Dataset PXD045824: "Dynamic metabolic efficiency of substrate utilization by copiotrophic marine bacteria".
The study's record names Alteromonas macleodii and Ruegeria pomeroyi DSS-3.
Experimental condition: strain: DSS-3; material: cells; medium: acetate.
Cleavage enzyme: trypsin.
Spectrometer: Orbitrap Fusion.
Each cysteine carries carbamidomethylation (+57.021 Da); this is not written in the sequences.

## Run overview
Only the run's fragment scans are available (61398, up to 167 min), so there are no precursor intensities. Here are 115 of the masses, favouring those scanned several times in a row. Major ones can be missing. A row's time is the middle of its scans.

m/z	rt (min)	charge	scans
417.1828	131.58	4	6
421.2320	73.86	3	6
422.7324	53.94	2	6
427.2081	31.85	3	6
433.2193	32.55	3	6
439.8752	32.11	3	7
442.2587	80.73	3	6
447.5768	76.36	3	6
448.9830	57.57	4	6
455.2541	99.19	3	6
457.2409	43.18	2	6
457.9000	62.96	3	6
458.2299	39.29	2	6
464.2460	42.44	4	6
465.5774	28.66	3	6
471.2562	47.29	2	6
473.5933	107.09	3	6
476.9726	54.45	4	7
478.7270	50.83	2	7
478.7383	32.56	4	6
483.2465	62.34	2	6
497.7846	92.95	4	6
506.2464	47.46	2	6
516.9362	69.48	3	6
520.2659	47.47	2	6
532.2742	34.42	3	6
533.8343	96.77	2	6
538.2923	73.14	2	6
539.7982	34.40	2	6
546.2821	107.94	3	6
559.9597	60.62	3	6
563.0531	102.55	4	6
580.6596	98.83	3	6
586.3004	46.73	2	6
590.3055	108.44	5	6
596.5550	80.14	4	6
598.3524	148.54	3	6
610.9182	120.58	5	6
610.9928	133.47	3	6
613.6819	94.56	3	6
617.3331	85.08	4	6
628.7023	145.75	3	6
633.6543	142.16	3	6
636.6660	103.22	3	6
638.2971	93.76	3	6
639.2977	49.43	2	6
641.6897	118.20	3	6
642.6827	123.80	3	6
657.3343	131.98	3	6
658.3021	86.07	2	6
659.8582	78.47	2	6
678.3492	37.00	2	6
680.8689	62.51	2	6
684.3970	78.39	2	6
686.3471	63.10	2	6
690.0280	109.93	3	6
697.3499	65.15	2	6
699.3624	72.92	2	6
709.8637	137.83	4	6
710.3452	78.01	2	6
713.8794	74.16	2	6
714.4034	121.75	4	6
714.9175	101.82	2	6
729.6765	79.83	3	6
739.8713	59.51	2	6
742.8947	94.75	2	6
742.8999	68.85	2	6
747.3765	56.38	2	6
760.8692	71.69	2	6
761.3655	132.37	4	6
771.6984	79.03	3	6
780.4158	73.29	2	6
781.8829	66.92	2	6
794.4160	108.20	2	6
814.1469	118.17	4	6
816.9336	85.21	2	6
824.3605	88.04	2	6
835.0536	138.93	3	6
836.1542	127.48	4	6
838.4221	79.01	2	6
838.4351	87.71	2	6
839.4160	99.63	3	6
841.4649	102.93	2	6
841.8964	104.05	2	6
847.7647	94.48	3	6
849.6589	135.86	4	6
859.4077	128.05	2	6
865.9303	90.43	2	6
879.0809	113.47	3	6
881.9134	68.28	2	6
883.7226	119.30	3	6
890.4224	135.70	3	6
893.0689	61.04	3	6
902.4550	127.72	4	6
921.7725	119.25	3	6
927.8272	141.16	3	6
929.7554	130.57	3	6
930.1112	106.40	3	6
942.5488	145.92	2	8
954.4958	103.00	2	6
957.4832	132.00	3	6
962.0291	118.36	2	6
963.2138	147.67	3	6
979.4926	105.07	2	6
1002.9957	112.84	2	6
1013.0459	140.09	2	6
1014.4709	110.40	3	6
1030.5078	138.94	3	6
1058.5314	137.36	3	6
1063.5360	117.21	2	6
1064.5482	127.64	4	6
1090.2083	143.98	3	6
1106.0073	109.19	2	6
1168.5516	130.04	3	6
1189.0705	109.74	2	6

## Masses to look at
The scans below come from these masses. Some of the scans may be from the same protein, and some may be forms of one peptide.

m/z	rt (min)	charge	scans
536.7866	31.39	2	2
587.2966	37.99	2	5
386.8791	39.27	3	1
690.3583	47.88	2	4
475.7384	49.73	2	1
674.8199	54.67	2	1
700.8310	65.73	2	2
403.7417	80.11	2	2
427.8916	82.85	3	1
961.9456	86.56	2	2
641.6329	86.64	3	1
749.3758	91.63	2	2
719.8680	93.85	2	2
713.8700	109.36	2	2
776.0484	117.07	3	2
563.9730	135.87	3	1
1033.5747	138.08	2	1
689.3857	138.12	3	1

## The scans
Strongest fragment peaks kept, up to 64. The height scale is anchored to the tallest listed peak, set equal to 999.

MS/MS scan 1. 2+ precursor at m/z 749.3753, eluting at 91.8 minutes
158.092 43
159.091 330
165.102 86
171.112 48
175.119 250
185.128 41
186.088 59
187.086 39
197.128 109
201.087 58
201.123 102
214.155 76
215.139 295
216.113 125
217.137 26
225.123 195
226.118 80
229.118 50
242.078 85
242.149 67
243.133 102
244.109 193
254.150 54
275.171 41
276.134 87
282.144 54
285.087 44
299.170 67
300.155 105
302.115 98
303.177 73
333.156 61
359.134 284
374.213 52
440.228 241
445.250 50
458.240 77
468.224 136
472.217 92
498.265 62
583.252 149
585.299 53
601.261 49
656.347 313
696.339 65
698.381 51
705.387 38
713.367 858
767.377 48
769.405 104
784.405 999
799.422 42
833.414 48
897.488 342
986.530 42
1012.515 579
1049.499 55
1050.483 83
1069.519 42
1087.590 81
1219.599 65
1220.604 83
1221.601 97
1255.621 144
Peptide call: ELGWDIAGPNAAGAR
ID confidence: secure
From: Protocatechuate 3,4-dioxygenase alpha subunit (pcaG, Q5LLI4)
Ion assignments: {"y1-NH3": 158.092, "immonium W": 159.091, "int LG": 171.112, "y1": 175.119, "int IA": 185.128, "int NA": 186.088, "int DI-CO": 201.123, "a2": 215.139, "int GW-CO": 216.113, "b2-H2O": 225.123, "int AGP": 226.118, "int DI": 229.118, "int IAG": 242.149, "b2": 243.133, "int GW": 244.109, "b3-H2O": 282.144, "b3": 300.155, "int WD": 302.115, "y3": 303.177, "int GWD": 359.134, "y4": 374.213, "y5": 445.250, "b4-H2O": 468.224, "int LGWD": 472.217, "b5-H2O": 583.252, "b5": 601.261, "y7": 656.347, "b6-H2O": 696.339, "y8": 713.367, "b7-H2O": 767.377, "y9": 784.405, "y10": 897.488, "y11": 1012.515, "y13": 1255.621}

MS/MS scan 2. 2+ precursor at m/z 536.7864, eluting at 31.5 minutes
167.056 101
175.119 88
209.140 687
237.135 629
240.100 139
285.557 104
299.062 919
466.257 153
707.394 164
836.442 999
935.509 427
Peptide call: HVEQLPGHR
ID confidence: secure
From: Alanine racemase (alr, Q5LQ26)
Ion assignments: {"y1": 175.119, "a2": 209.140, "b2": 237.135, "y4": 466.257, "y6": 707.394, "y7": 836.442, "y8": 935.509}

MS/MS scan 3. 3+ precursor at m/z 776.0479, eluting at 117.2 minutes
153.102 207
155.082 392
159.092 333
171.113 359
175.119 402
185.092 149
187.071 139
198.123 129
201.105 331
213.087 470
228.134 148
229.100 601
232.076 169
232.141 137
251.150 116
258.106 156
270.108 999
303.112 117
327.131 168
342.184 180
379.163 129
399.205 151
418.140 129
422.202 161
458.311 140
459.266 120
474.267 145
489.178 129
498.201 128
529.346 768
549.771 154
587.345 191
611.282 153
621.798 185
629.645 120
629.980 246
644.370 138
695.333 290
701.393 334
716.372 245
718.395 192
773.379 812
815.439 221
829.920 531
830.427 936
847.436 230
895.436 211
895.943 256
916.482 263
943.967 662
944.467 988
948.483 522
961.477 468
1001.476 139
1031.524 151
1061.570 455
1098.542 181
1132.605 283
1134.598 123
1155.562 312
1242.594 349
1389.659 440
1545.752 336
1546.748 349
Peptide call: AVGPDPMIGVFSGHMEGDAGILR
ID confidence: secure
From: Alanine racemase (alr, Q5LQ26)
Ion assignments: {"b2-H2O": 153.102, "int GP": 155.082, "b2": 171.113, "y1": 175.119, "int PD-CO": 185.092, "int EG": 187.071, "int PM-CO": 201.105, "int PD": 213.087, "b3": 228.134, "int PM": 229.100, "int GPD": 270.108, "int PMI": 342.184, "int PMIG": 399.205, "b5-H2O": 422.202, "y4": 458.311, "y5": 529.346, "y10²⁺": 549.771, "int PDPMIG": 611.282, "y12²⁺": 621.798, "y6": 644.370, "y13²⁺": 695.333, "y7": 701.393, "y15²⁺": 773.379, "y16²⁺": 829.920, "y16²⁺ isotope": 830.427, "y17²⁺": 895.436, "y17²⁺ isotope": 895.943, "y18²⁺": 943.967, "y18²⁺ isotope": 944.467, "y9": 961.477, "y19²⁺": 1001.476, "y10": 1098.542, "y11": 1155.562, "y12": 1242.594, "y13": 1389.659, "y15": 1545.752, "y15 isotope": 1546.748}

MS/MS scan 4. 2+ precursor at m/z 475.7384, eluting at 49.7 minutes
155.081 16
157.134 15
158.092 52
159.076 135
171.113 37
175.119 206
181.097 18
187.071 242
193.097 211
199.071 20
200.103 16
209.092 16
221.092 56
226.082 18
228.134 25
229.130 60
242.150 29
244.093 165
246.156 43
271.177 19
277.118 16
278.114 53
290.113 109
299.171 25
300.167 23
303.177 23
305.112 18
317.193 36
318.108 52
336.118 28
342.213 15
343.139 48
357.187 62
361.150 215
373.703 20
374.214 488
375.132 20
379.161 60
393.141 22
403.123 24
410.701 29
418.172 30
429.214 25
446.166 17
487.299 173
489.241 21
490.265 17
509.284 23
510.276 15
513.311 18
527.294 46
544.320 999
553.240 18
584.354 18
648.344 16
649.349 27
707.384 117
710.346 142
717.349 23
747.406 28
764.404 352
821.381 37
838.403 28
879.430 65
Peptide call: ADGYGLGAAR
ID confidence: secure
From: Alanine racemase (alr, Q5LQ26)
Ion assignments: {"y1-NH3": 158.092, "a2": 159.076, "int GL": 171.113, "y1": 175.119, "b2": 187.071, "int GY-CO": 193.097, "int GAA": 200.103, "int GY": 221.092, "b3-H2O": 226.082, "int GLG": 228.134, "y2-NH3": 229.130, "int LGA": 242.150, "b3": 244.093, "y2": 246.156, "int GYG": 278.114, "int GLGA": 299.171, "y3-NH3": 300.167, "y3": 317.193, "int DGY": 336.118, "y4-NH3": 357.187, "y4": 374.214, "int DGYG": 393.141, "b5-H2O": 446.166, "y5": 487.299, "y6-NH3": 527.294, "y6": 544.320, "y7": 707.384, "y8": 764.404, "y9": 879.430}

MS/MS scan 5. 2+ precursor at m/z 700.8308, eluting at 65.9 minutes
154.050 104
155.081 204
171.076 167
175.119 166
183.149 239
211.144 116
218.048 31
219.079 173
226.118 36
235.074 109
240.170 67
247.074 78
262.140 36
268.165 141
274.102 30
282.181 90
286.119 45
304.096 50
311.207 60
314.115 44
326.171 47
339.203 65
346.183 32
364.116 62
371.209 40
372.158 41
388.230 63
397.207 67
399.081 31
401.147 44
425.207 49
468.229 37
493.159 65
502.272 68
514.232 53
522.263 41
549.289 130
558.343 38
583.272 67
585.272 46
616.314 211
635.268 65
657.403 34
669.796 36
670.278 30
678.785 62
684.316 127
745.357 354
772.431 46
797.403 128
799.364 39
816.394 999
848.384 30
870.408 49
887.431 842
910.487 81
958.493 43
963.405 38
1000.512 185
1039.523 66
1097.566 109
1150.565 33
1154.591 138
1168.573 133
Peptide call: DMGPLAAENNGGVR
ID confidence: secure
From: TRAP transporter, DctM subunit (SPO2626, Q5LQ70)
Ion assignments: {"int GP": 155.081, "y1": 175.119, "int PL-CO": 183.149, "int PL": 211.144, "a2": 219.079, "b2": 247.074, "int GPL": 268.165, "int PLA": 282.181, "int MGP": 286.119, "b3": 304.096, "int GPLA": 339.203, "y4": 388.230, "b4": 401.147, "y5": 502.272, "b5": 514.232, "y11²⁺": 549.289, "b6": 585.272, "y6": 616.314, "y7": 745.357, "y8-NH3": 799.364, "y8": 816.394, "y9-NH3": 870.408, "y9": 887.431, "y10": 1000.512, "y11": 1097.566, "y12": 1154.591}

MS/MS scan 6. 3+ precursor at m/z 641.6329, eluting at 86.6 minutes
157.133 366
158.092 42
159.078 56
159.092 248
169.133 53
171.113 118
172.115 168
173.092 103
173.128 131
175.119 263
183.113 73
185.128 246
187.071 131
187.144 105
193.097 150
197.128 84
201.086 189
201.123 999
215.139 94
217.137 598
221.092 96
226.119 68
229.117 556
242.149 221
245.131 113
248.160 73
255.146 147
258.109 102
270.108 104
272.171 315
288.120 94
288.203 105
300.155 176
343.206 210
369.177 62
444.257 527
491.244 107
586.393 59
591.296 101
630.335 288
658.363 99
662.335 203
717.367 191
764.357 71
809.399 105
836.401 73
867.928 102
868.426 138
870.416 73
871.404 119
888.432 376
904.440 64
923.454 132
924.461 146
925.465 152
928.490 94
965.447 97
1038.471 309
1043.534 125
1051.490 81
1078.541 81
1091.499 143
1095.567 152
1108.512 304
Peptide call: DLAEGETVGYGNSWTAPR
ID confidence: secure
From: Alanine racemase (alr, Q5LQ26)
Ion assignments: {"int LA-CO": 157.133, "y1-NH3": 158.092, "int EG-CO": 159.078, "immonium W": 159.092, "int TA": 173.092, "y1": 175.119, "int LA": 185.128, "int EG": 187.071, "int GY-CO": 193.097, "int AE": 201.086, "a2": 201.123, "int GY": 221.092, "b2": 229.117, "y2-NH3": 255.146, "int AEG": 258.109, "int GET-H2O": 270.108, "y2": 272.171, "int GET": 288.120, "b3": 300.155, "y3": 343.206, "y4": 444.257, "y5": 630.335, "y6": 717.367, "y8-H2O": 870.416, "y8-NH3": 871.404, "y8": 888.432, "y17²⁺": 904.440, "y9": 1051.490, "y10-NH3": 1091.499, "y10": 1108.512}

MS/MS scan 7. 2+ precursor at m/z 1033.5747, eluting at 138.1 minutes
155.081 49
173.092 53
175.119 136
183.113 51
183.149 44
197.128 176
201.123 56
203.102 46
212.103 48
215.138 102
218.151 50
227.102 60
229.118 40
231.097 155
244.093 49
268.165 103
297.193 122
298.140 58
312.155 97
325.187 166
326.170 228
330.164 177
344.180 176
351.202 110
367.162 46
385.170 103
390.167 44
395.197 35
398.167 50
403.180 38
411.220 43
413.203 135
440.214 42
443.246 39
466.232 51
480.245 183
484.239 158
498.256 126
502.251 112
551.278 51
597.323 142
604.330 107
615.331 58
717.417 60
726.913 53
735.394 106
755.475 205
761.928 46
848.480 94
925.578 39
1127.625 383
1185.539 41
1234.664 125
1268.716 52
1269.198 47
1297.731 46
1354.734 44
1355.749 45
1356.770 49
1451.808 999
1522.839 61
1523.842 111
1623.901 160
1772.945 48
Peptide call: ITEVTAPGGLPEALLSALDAK
ID confidence: secure
From: Uncharacterized protein (SPO0951, Q5LUV1)
Ion assignments: {"int PG": 155.081, "int TA": 173.092, "b2-H2O": 197.128, "y2-NH3": 201.123, "int TE-CO": 203.102, "int PGG": 212.103, "b2": 215.138, "y2": 218.151, "int PE": 227.102, "int EV": 229.118, "int TE": 231.097, "int GLP": 268.165, "int PEA": 298.140, "int TEV-H2O": 312.155, "int PGGL": 325.187, "b3-H2O": 326.170, "int TEV": 330.164, "b3": 344.180, "int LPEA": 411.220, "b4": 443.246, "int PGGLPE": 551.278, "b6-H2O": 597.323, "y6": 604.330, "b6": 615.331, "y7": 717.417, "y16²⁺": 761.928, "y11": 1127.625, "y13": 1297.731, "y14": 1354.734, "y14 isotope": 1355.749, "y15": 1451.808, "y16": 1522.839, "y16 isotope": 1523.842, "y17": 1623.901}

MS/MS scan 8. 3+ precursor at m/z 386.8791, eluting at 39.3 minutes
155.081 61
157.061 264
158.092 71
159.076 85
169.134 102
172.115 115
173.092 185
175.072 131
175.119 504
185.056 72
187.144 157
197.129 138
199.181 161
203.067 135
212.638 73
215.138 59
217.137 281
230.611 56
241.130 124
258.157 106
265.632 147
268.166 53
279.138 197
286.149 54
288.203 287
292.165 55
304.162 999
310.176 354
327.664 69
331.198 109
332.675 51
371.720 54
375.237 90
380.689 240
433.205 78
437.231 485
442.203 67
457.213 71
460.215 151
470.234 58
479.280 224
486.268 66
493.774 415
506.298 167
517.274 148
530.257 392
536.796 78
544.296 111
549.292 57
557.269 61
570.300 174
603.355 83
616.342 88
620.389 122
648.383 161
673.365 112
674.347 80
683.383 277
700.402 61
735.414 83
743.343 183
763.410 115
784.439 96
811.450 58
Peptide call: ATLIANRDER
ID confidence: secure
From: Protocatechuate 3,4-dioxygenase alpha subunit (pcaG, Q5LLI4)
Ion assignments: {"b2-H2O": 155.081, "y1-NH3": 158.092, "b2": 173.092, "y1": 175.119, "b3-H2O": 268.166, "y2-H2O": 286.149, "y2": 304.162, "y6²⁺": 380.689, "y7²⁺": 437.231, "int ANRD": 457.213, "y8²⁺": 493.774, "y9²⁺": 544.296, "y6-NH3": 743.343}

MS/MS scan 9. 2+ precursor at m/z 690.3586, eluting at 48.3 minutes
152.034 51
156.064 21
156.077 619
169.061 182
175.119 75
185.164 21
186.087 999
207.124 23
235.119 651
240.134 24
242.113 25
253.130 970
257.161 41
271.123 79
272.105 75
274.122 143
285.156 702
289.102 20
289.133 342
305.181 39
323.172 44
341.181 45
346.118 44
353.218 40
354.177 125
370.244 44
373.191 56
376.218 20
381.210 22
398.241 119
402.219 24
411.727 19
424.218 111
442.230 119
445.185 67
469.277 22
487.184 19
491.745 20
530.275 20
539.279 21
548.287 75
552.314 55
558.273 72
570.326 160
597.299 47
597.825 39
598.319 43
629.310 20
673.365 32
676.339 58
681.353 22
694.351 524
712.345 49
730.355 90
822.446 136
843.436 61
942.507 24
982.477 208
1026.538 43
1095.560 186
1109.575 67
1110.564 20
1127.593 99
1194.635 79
Peptide call: unassigned

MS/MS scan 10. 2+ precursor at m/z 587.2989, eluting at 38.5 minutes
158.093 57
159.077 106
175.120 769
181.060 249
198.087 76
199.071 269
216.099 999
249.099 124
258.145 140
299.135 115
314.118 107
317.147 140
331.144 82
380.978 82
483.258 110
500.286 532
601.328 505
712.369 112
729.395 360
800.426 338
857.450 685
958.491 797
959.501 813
Peptide call: SQTGAQTPIDR
ID confidence: favoured
Competing matches: SQTGAQTPLDR, outside chance
From: Uncharacterized protein (SPO0951, Q5LUV1)
Ion assignments (top candidate): {"y1-NH3": 158.093, "int TG": 159.077, "y1": 175.120, "b2-H2O": 198.087, "b2-NH3": 199.071, "b2": 216.099, "b3-H2O": 299.135, "b3": 317.147, "y4-NH3": 483.258, "y4": 500.286, "y5": 601.328, "y6-NH3": 712.369, "y6": 729.395, "y7": 800.426, "y8": 857.450, "y9": 958.491, "y9 isotope": 959.501}

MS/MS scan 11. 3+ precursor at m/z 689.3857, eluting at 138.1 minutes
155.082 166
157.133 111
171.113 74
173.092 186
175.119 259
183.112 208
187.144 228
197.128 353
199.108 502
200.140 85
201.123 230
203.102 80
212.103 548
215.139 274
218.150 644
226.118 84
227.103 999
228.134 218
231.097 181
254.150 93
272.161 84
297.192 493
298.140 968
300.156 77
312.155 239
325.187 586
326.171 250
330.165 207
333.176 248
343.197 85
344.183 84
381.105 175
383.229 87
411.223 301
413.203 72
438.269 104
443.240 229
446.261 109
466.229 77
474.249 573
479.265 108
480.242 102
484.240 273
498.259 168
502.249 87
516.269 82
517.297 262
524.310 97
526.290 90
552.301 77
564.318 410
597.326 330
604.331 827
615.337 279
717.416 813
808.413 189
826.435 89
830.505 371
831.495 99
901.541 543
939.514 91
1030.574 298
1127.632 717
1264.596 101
The same neutral mass as scan 7, at another charge and at about the same time. Recurring here: that scan's b2, b3, b6, y2, y6, y7 and y11.
Peptide call: ITEVTAPGGLPEALLSALDAK
ID confidence: secure
From: Uncharacterized protein (SPO0951, Q5LUV1)
Ion assignments: {"int PG": 155.082, "int GL": 171.113, "int TA": 173.092, "a2": 187.144, "b2-H2O": 197.128, "int PE-CO": 199.108, "y2-H2O": 200.140, "y2-NH3": 201.123, "int TE-CO": 203.102, "int PGG": 212.103, "b2": 215.139, "y2": 218.150, "int APG": 226.118, "int PE": 227.103, "int GGL": 228.134, "int TE": 231.097, "int VTA-H2O": 254.150, "int VTA": 272.161, "int PEA": 298.140, "int ALD": 300.156, "int TEV-H2O": 312.155, "int PGGL": 325.187, "b3-H2O": 326.171, "int TEV": 330.165, "y3": 333.176, "b3": 344.183, "int LPEA": 411.223, "y4": 446.261, "y5": 517.297, "int PEALL": 524.310, "b5-H2O": 526.290, "y11²⁺": 564.318, "b6-H2O": 597.326, "y6": 604.331, "b6": 615.337, "y7": 717.416, "b9-H2O": 808.413, "b9": 826.435, "y8": 830.505, "y9": 901.541, "b10": 939.514, "y10": 1030.574, "y11": 1127.632}

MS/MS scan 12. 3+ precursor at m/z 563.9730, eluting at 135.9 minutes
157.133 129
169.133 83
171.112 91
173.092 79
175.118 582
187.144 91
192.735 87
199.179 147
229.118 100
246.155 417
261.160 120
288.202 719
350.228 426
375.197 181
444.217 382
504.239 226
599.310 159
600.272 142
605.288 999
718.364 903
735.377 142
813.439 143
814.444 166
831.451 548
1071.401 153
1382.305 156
Peptide call: LGDAELFLLLTEEAR
ID confidence: secure
From: Uncharacterized protein (SPO0951, Q5LUV1)
Ion assignments: {"b2": 171.112, "y1": 175.118, "y2": 246.155, "int LF": 261.160, "y3": 375.197, "y4": 504.239, "y5": 605.288, "y6": 718.364, "y7-H2O": 813.439, "y7": 831.451}

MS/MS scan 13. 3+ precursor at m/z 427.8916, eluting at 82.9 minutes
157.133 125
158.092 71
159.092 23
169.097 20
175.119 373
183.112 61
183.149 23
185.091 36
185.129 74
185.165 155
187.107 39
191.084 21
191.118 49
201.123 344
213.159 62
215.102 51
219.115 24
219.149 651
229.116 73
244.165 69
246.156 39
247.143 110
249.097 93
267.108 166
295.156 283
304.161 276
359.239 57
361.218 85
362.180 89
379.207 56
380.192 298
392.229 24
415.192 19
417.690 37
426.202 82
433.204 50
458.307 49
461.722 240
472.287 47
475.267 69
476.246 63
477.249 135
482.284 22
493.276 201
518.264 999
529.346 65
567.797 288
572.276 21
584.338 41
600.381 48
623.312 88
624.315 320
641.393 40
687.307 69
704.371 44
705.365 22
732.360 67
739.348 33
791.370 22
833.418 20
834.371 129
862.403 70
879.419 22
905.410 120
Peptide call: FVLAFDREER
ID confidence: secure
From: Uncharacterized protein (SPO0951, Q5LUV1)
Ion assignments: {"int LA-CO": 157.133, "y1-NH3": 158.092, "y1": 175.119, "int LA": 185.129, "int VL-CO": 185.165, "int VL": 213.159, "a2": 219.149, "b2": 247.143, "y4²⁺": 295.156, "y2": 304.161, "y3-H2O": 415.192, "y6-NH3²⁺": 417.690, "y6²⁺": 426.202, "y3": 433.204, "y7²⁺": 461.722, "y8²⁺": 518.264, "y9²⁺": 567.797, "y4-NH3": 572.276, "y5-NH3": 687.307, "y6-NH3": 834.371, "y7-NH3": 905.410}

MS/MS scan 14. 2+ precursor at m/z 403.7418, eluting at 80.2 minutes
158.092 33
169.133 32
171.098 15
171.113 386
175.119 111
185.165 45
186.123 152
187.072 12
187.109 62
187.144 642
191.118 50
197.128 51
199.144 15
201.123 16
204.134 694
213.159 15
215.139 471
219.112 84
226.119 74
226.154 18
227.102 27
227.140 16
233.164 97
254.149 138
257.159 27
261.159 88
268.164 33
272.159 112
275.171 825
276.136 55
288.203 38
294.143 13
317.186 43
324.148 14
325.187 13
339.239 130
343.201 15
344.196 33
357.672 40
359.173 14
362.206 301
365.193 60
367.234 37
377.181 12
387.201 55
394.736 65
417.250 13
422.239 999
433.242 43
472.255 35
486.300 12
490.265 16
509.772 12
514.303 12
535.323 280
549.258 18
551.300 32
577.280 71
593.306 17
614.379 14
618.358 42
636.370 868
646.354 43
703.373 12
Peptide call: GITLFAGK
ID confidence: secure
From: Alanine racemase (alr, Q5LQ26)
Ion assignments: {"b2": 171.113, "y2-H2O": 186.123, "y2-NH3": 187.109, "int IT-CO": 187.144, "int FA-CO": 191.118, "int IT-H2O": 197.128, "y2": 204.134, "int IT": 215.139, "int FA": 219.112, "int LF-CO": 233.164, "b3-H2O": 254.149, "y3-H2O": 257.159, "int LF": 261.159, "y5²⁺": 268.164, "b3": 272.159, "y3": 275.171, "int FAG": 276.136, "int TLF-H2O": 344.196, "int TLF": 362.206, "b4-H2O": 367.234, "precursor-H2O²⁺": 394.736, "y4": 422.239, "int TLFA": 433.242, "b5-H2O": 514.303, "y5": 535.323, "y6-H2O": 618.358, "y6": 636.370}

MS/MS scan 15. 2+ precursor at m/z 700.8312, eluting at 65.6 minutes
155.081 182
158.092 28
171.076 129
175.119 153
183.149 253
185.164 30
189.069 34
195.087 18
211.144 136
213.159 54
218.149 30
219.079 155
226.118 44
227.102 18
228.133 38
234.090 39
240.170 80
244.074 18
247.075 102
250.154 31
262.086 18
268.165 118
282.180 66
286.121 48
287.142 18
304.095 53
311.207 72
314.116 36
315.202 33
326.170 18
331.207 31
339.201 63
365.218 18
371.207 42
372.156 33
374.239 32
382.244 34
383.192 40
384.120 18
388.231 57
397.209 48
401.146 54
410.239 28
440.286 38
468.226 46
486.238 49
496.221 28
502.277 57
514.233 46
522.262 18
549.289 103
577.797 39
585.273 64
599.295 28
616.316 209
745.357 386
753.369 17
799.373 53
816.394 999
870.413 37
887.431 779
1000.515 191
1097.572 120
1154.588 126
Same precursor as scan 5 and at about the same time. Recurring here: that scan's y6, y7, y8, y9, y10, y11, y11²⁺ and y12.
Peptide call: DMGPLAAENNGGVR
ID confidence: secure
From: TRAP transporter, DctM subunit (SPO2626, Q5LQ70)
Ion assignments: {"int GP": 155.081, "y1-NH3": 158.092, "y1": 175.119, "int PL-CO": 183.149, "int MG": 189.069, "int PL": 211.144, "a2": 219.079, "b2": 247.075, "int GPL": 268.165, "int PLA": 282.180, "int MGP": 286.121, "b3": 304.095, "y3": 331.207, "int GPLA": 339.201, "y4-NH3": 371.207, "y4": 388.231, "b4": 401.146, "a5": 486.238, "b5-H2O": 496.221, "y5": 502.277, "b5": 514.233, "y11²⁺": 549.289, "y12²⁺": 577.797, "b6": 585.273, "y6-NH3": 599.295, "y6": 616.316, "y7": 745.357, "y8-NH3": 799.373, "y8": 816.394, "y9-NH3": 870.413, "y9": 887.431, "y10": 1000.515, "y11": 1097.572, "y12": 1154.588}

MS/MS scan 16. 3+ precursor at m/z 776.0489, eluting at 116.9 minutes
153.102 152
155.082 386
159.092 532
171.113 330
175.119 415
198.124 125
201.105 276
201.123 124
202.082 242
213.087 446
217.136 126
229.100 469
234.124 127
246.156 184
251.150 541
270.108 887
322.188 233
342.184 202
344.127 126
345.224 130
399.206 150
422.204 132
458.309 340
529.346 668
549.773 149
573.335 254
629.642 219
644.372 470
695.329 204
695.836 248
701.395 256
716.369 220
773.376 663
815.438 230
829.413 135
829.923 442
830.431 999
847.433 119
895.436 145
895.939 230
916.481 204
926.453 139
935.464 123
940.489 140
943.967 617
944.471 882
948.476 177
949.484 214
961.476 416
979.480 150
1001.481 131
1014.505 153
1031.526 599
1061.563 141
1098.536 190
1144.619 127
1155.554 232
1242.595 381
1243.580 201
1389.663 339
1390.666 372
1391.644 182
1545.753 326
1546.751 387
The same precursor as scan 3 and at about the same time. Recurring here: that scan's y13, y13²⁺, y15, y15²⁺, y16²⁺, y17²⁺, y18²⁺ and y19²⁺.
Peptide call: AVGPDPMIGVFSGHMEGDAGILR
ID confidence: secure
From: Alanine racemase (alr, Q5LQ26)
Ion assignments: {"b2-H2O": 153.102, "int GP": 155.082, "b2": 171.113, "y1": 175.119, "int PM-CO": 201.105, "int PD": 213.087, "int PM": 229.100, "int GPD": 270.108, "int PMI": 342.184, "int DPM": 344.127, "int PMIG": 399.206, "b5-H2O": 422.204, "y4": 458.309, "y5": 529.346, "y10²⁺": 549.773, "y6": 644.372, "y13²⁺": 695.329, "y13²⁺ isotope": 695.836, "y7": 701.395, "y15²⁺": 773.376, "y16²⁺": 829.923, "y8": 830.431, "y17²⁺": 895.436, "y17²⁺ isotope": 895.939, "y18-NH3²⁺": 935.464, "y18²⁺": 943.967, "y18²⁺ isotope": 944.471, "y9": 961.476, "y19²⁺": 1001.481, "y10": 1098.536, "y11": 1155.554, "y12": 1242.595, "y13": 1389.663, "y13 isotope": 1390.666, "y15": 1545.753, "y15 isotope": 1546.751}
Looks chimeric with: LHASSGTTGKPTVVGYTANDISNWADLVAR, 4+, precursor 776.15. Ions: y2 246.156, b2 251.150, b3 322.188, y3 345.224, y5 573.335, b10 940.489, y9 1031.526, y10 1144.619

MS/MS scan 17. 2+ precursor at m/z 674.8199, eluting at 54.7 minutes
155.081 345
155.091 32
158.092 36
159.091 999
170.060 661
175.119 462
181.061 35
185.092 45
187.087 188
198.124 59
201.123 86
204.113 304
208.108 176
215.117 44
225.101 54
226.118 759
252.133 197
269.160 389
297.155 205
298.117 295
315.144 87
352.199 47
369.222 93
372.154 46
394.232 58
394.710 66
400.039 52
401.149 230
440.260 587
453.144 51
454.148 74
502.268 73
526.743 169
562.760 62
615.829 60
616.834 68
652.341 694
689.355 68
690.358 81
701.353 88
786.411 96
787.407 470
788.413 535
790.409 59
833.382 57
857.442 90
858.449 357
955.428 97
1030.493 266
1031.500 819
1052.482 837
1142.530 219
Peptide call: GPAAPGMDPDAPPR
ID confidence: secure
From: Uncharacterized protein (SPO0951, Q5LUV1)
Ion assignments: {"b2": 155.081, "y1-NH3": 158.092, "y1": 175.119, "a3": 198.124, "b3-H2O": 208.108, "b3": 226.118, "a4": 269.160, "b4": 297.155, "y3-NH3": 352.199, "y3": 369.222, "int PGMD": 401.149, "y4": 440.260, "y10²⁺": 526.743, "y6": 652.341, "y9": 955.428, "y10": 1052.482}

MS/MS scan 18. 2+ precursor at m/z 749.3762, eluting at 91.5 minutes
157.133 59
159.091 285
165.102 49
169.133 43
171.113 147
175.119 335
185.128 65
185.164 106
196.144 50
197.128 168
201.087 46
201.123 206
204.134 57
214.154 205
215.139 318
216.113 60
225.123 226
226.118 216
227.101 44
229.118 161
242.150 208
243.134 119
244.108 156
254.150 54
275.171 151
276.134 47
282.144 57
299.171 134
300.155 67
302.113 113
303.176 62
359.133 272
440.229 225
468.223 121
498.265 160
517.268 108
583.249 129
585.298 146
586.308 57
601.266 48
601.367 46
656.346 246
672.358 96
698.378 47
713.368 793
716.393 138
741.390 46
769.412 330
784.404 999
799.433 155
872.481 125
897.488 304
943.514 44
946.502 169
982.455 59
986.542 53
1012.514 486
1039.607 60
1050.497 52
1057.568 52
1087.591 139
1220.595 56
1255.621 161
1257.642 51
Same precursor as scan 1 and at about the same time. The peaks in common include that scan's y1, y3, y7, y8, y9, y10, y11 and y13.
Peptide call: ELGWDIAGPNAAGAR
ID confidence: secure
From: Protocatechuate 3,4-dioxygenase alpha subunit (pcaG, Q5LLI4)
Ion assignments: {"int IA-CO": 157.133, "immonium W": 159.091, "int LG": 171.113, "y1": 175.119, "int IA": 185.128, "int DI-CO": 201.123, "a2": 215.139, "int GW-CO": 216.113, "b2-H2O": 225.123, "int AGP": 226.118, "int DI": 229.118, "int IAG": 242.150, "b2": 243.134, "int GW": 244.108, "b3-H2O": 282.144, "b3": 300.155, "int WD": 302.113, "y3": 303.176, "int GWD": 359.133, "b4-H2O": 468.223, "b5-H2O": 583.249, "b5": 601.266, "y7": 656.346, "y8": 713.368, "y9": 784.404, "y10": 897.488, "y11": 1012.514, "y13": 1255.621}

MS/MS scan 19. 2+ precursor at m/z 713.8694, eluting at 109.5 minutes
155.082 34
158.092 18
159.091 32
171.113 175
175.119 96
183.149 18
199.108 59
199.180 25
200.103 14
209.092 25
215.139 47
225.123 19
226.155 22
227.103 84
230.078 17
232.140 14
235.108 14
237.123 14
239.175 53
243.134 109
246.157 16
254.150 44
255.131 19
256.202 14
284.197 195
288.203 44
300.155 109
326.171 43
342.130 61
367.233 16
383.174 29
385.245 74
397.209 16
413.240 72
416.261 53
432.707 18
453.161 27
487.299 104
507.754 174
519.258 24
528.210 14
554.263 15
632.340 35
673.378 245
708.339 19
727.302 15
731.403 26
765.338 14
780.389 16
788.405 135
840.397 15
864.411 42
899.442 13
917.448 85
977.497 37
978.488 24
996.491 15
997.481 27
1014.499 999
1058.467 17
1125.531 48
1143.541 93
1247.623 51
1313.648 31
Peptide call: LGLEPEDWAQLR
ID confidence: secure
From: Alanine racemase (alr, Q5LQ26)
Ion assignments: {"y1-NH3": 158.092, "immonium W": 159.091, "b2": 171.113, "y1": 175.119, "int EP-CO": 199.108, "int AQ": 200.103, "int EP-H2O": 209.092, "int LE-CO": 215.139, "int LE-H2O": 225.123, "int EP": 227.103, "int LE": 243.134, "a3": 256.202, "b3": 284.197, "y2": 288.203, "int GLE": 300.155, "int PED": 342.130, "a4": 385.245, "int GLEP": 397.209, "b4": 413.240, "y3": 416.261, "y4": 487.299, "y8²⁺": 507.754, "int PEDW": 528.210, "y5": 673.378, "int PEDWAQ": 727.302, "y6": 788.405, "y7-H2O": 899.442, "y7": 917.448, "y8-H2O": 996.491, "y8-NH3": 997.481, "y8": 1014.499, "y9-H2O": 1125.531, "y9": 1143.541, "y11": 1313.648}

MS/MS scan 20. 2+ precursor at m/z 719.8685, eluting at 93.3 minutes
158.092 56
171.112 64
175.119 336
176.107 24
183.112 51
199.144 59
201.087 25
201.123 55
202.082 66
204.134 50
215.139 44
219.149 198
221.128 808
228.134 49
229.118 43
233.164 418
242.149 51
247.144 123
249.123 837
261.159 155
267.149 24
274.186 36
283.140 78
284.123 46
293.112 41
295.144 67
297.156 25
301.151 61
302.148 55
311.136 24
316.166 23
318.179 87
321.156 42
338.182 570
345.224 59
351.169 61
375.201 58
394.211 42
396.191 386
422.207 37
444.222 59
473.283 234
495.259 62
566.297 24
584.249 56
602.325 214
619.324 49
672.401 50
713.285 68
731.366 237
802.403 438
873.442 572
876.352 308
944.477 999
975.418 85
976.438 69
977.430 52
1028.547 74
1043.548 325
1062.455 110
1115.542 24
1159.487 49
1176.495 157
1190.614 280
Peptide call: TFFVAAAEEGAAVR
ID confidence: secure
From: Alanine racemase (alr, Q5LQ26)
Ion assignments: {"y1-NH3": 158.092, "int VA": 171.112, "y1": 175.119, "int AE": 201.087, "int FV-CO": 219.149, "a2": 221.128, "int VAA": 242.149, "int FV": 247.144, "b2": 249.123, "int FF-CO": 267.149, "y2": 274.186, "int FF": 295.144, "int FVA": 318.179, "y3": 345.224, "int FFV": 394.211, "b3": 396.191, "y5": 473.283, "b4": 495.259, "b5": 566.297, "y6": 602.325, "b6-H2O": 619.324, "y7": 731.366, "y8": 802.403, "y9": 873.442, "y10": 944.477, "y11": 1043.548, "y12": 1190.614}
Looks chimeric with: FLNSVYEMDYR, 2+, precursor 718.83. Ions: b2 261.159, y2 338.182, b3 375.201, y4 584.249, y6 876.352, y7 975.418, y8 1062.455, y9 1176.495

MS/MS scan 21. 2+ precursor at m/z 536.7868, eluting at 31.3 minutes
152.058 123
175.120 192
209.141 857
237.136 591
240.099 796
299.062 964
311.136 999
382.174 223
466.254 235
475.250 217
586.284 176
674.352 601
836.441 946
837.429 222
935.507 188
The same precursor as scan 2 and at about the same time. Shared peaks include that scan's b2, y1, y4, y7 and y8.
Peptide call: HVEQLPGHR
ID confidence: secure
From: Alanine racemase (alr, Q5LQ26)
Ion assignments: {"y1": 175.120, "a2": 209.141, "b2": 237.136, "y4": 466.254, "y7": 836.441, "y8": 935.507}

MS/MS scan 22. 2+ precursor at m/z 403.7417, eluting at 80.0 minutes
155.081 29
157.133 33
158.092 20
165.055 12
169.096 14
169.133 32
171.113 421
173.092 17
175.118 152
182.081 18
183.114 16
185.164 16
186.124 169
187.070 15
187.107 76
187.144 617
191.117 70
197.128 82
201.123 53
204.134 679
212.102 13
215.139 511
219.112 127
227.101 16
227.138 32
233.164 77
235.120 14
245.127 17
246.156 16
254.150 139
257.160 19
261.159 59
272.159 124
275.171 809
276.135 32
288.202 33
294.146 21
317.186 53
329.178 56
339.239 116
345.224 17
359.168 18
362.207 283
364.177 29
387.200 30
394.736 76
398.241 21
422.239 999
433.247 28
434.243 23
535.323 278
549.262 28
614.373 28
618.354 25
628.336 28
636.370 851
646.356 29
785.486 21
The same precursor as scan 14 and at about the same time. Recurring here: scan 14's b2, b3, y2, y3, y4, y5 and y6.
Peptide call: GITLFAGK
ID confidence: secure
From: Alanine racemase (alr, Q5LQ26)
Ion assignments: {"b2": 171.113, "y2-H2O": 186.124, "y2-NH3": 187.107, "int IT-CO": 187.144, "int FA-CO": 191.117, "int IT-H2O": 197.128, "y2": 204.134, "int IT": 215.139, "int FA": 219.112, "int LF-CO": 233.164, "b3-H2O": 254.150, "y3-H2O": 257.160, "int LF": 261.159, "b3": 272.159, "y3": 275.171, "int FAG": 276.135, "int TLF": 362.207, "precursor-H2O²⁺": 394.736, "y4": 422.239, "int TLFA": 433.247, "y5": 535.323, "y6-H2O": 618.354, "y6": 636.370}

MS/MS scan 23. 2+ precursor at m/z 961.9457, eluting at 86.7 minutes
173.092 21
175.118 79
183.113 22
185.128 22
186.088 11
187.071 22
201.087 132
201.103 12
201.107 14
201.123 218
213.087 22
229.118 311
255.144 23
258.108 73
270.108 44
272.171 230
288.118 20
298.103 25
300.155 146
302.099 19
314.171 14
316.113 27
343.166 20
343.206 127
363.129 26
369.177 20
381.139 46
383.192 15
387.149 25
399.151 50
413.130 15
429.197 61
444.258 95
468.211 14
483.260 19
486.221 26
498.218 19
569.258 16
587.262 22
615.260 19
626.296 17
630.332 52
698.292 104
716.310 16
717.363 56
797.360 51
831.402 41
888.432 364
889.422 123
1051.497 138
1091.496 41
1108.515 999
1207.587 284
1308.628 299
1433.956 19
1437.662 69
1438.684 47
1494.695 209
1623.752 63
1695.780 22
The same neutral mass as scan 6, at another charge and at about the same time. The peaks in common include scan 6's y2, y3, y4, y5, y6, y8, y9 and y10.
Peptide call: DLAEGETVGYGNSWTAPR
ID confidence: secure
From: Alanine racemase (alr, Q5LQ26)
Ion assignments: {"int TA": 173.092, "y1": 175.118, "int LA": 185.128, "int EG": 187.071, "int AE": 201.087, "a2": 201.123, "b2": 229.118, "y2-NH3": 255.144, "int AEG": 258.108, "int GET-H2O": 270.108, "y2": 272.171, "int GET": 288.118, "int EGE-H2O": 298.103, "b3": 300.155, "int LAE": 314.171, "int EGE": 316.113, "y3": 343.206, "int AEGE": 387.149, "b4": 429.197, "y4": 444.258, "b5-H2O": 468.211, "b5": 486.221, "a6": 587.262, "b6": 615.260, "y5": 630.332, "b7-H2O": 698.292, "b7": 716.310, "y6": 717.363, "b8-H2O": 797.360, "y7": 831.402, "y8": 888.432, "y9": 1051.497, "y10-NH3": 1091.496, "y10": 1108.515, "y11": 1207.587, "y12": 1308.628, "y13": 1437.662, "y14": 1494.695, "y15": 1623.752}

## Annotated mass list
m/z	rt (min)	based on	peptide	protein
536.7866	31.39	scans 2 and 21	HVEQLPGHR	alr
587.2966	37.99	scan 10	SQTGAQTPIDR (I or L uncertain)	Uncharacterized protein (Q5LUV1)
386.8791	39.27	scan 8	ATLIANRDER	pcaG
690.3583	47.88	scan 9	unassigned	-
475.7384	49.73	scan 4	ADGYGLGAAR	alr
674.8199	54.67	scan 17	GPAAPGMDPDAPPR	Uncharacterized protein (Q5LUV1)
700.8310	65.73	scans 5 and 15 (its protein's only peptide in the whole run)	DMGPLAAENNGGVR	TRAP transporter, DctM subunit (Q5LQ70) (rests on one peptide)
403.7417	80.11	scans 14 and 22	GITLFAGK	alr
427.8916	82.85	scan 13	FVLAFDREER	Uncharacterized protein (Q5LUV1)
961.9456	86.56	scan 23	DLAEGETVGYGNSWTAPR	alr
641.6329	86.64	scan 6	DLAEGETVGYGNSWTAPR	alr
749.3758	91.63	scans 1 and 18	ELGWDIAGPNAAGAR	pcaG
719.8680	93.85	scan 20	TFFVAAAEEGAAVR	alr
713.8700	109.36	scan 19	LGLEPEDWAQLR	alr
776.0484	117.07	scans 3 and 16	AVGPDPMIGVFSGHMEGDAGILR	alr
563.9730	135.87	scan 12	LGDAELFLLLTEEAR	Uncharacterized protein (Q5LUV1)
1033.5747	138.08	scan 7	ITEVTAPGGLPEALLSALDAK	Uncharacterized protein (Q5LUV1)
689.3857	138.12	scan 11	ITEVTAPGGLPEALLSALDAK	Uncharacterized protein (Q5LUV1)

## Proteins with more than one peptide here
- Scans 1, 8 and 18: 2 peptides of Protocatechuate 3,4-dioxygenase alpha subunit (pcaG, Q5LLI4). These scans cover residues 37-51 and 174-183 of its 206 residues.
- Scans 2, 3, 4, 6, 14, 16, 19, 20, 21, 22 and 23: 7 peptides of Alanine racemase (alr, Q5LQ26). These scans cover residues 38-47, 59-72, 74-96, 113-121, 133-144, 237-254 and 276-283 of its 377 residues.
- Scans 7, 10, 11, 12, 13 and 17: 5 peptides of Uncharacterized protein (SPO0951, Q5LUV1). These scans cover residues 2-12, 31-45, 61-70, 136-156 and 247-260 of its 262 residues.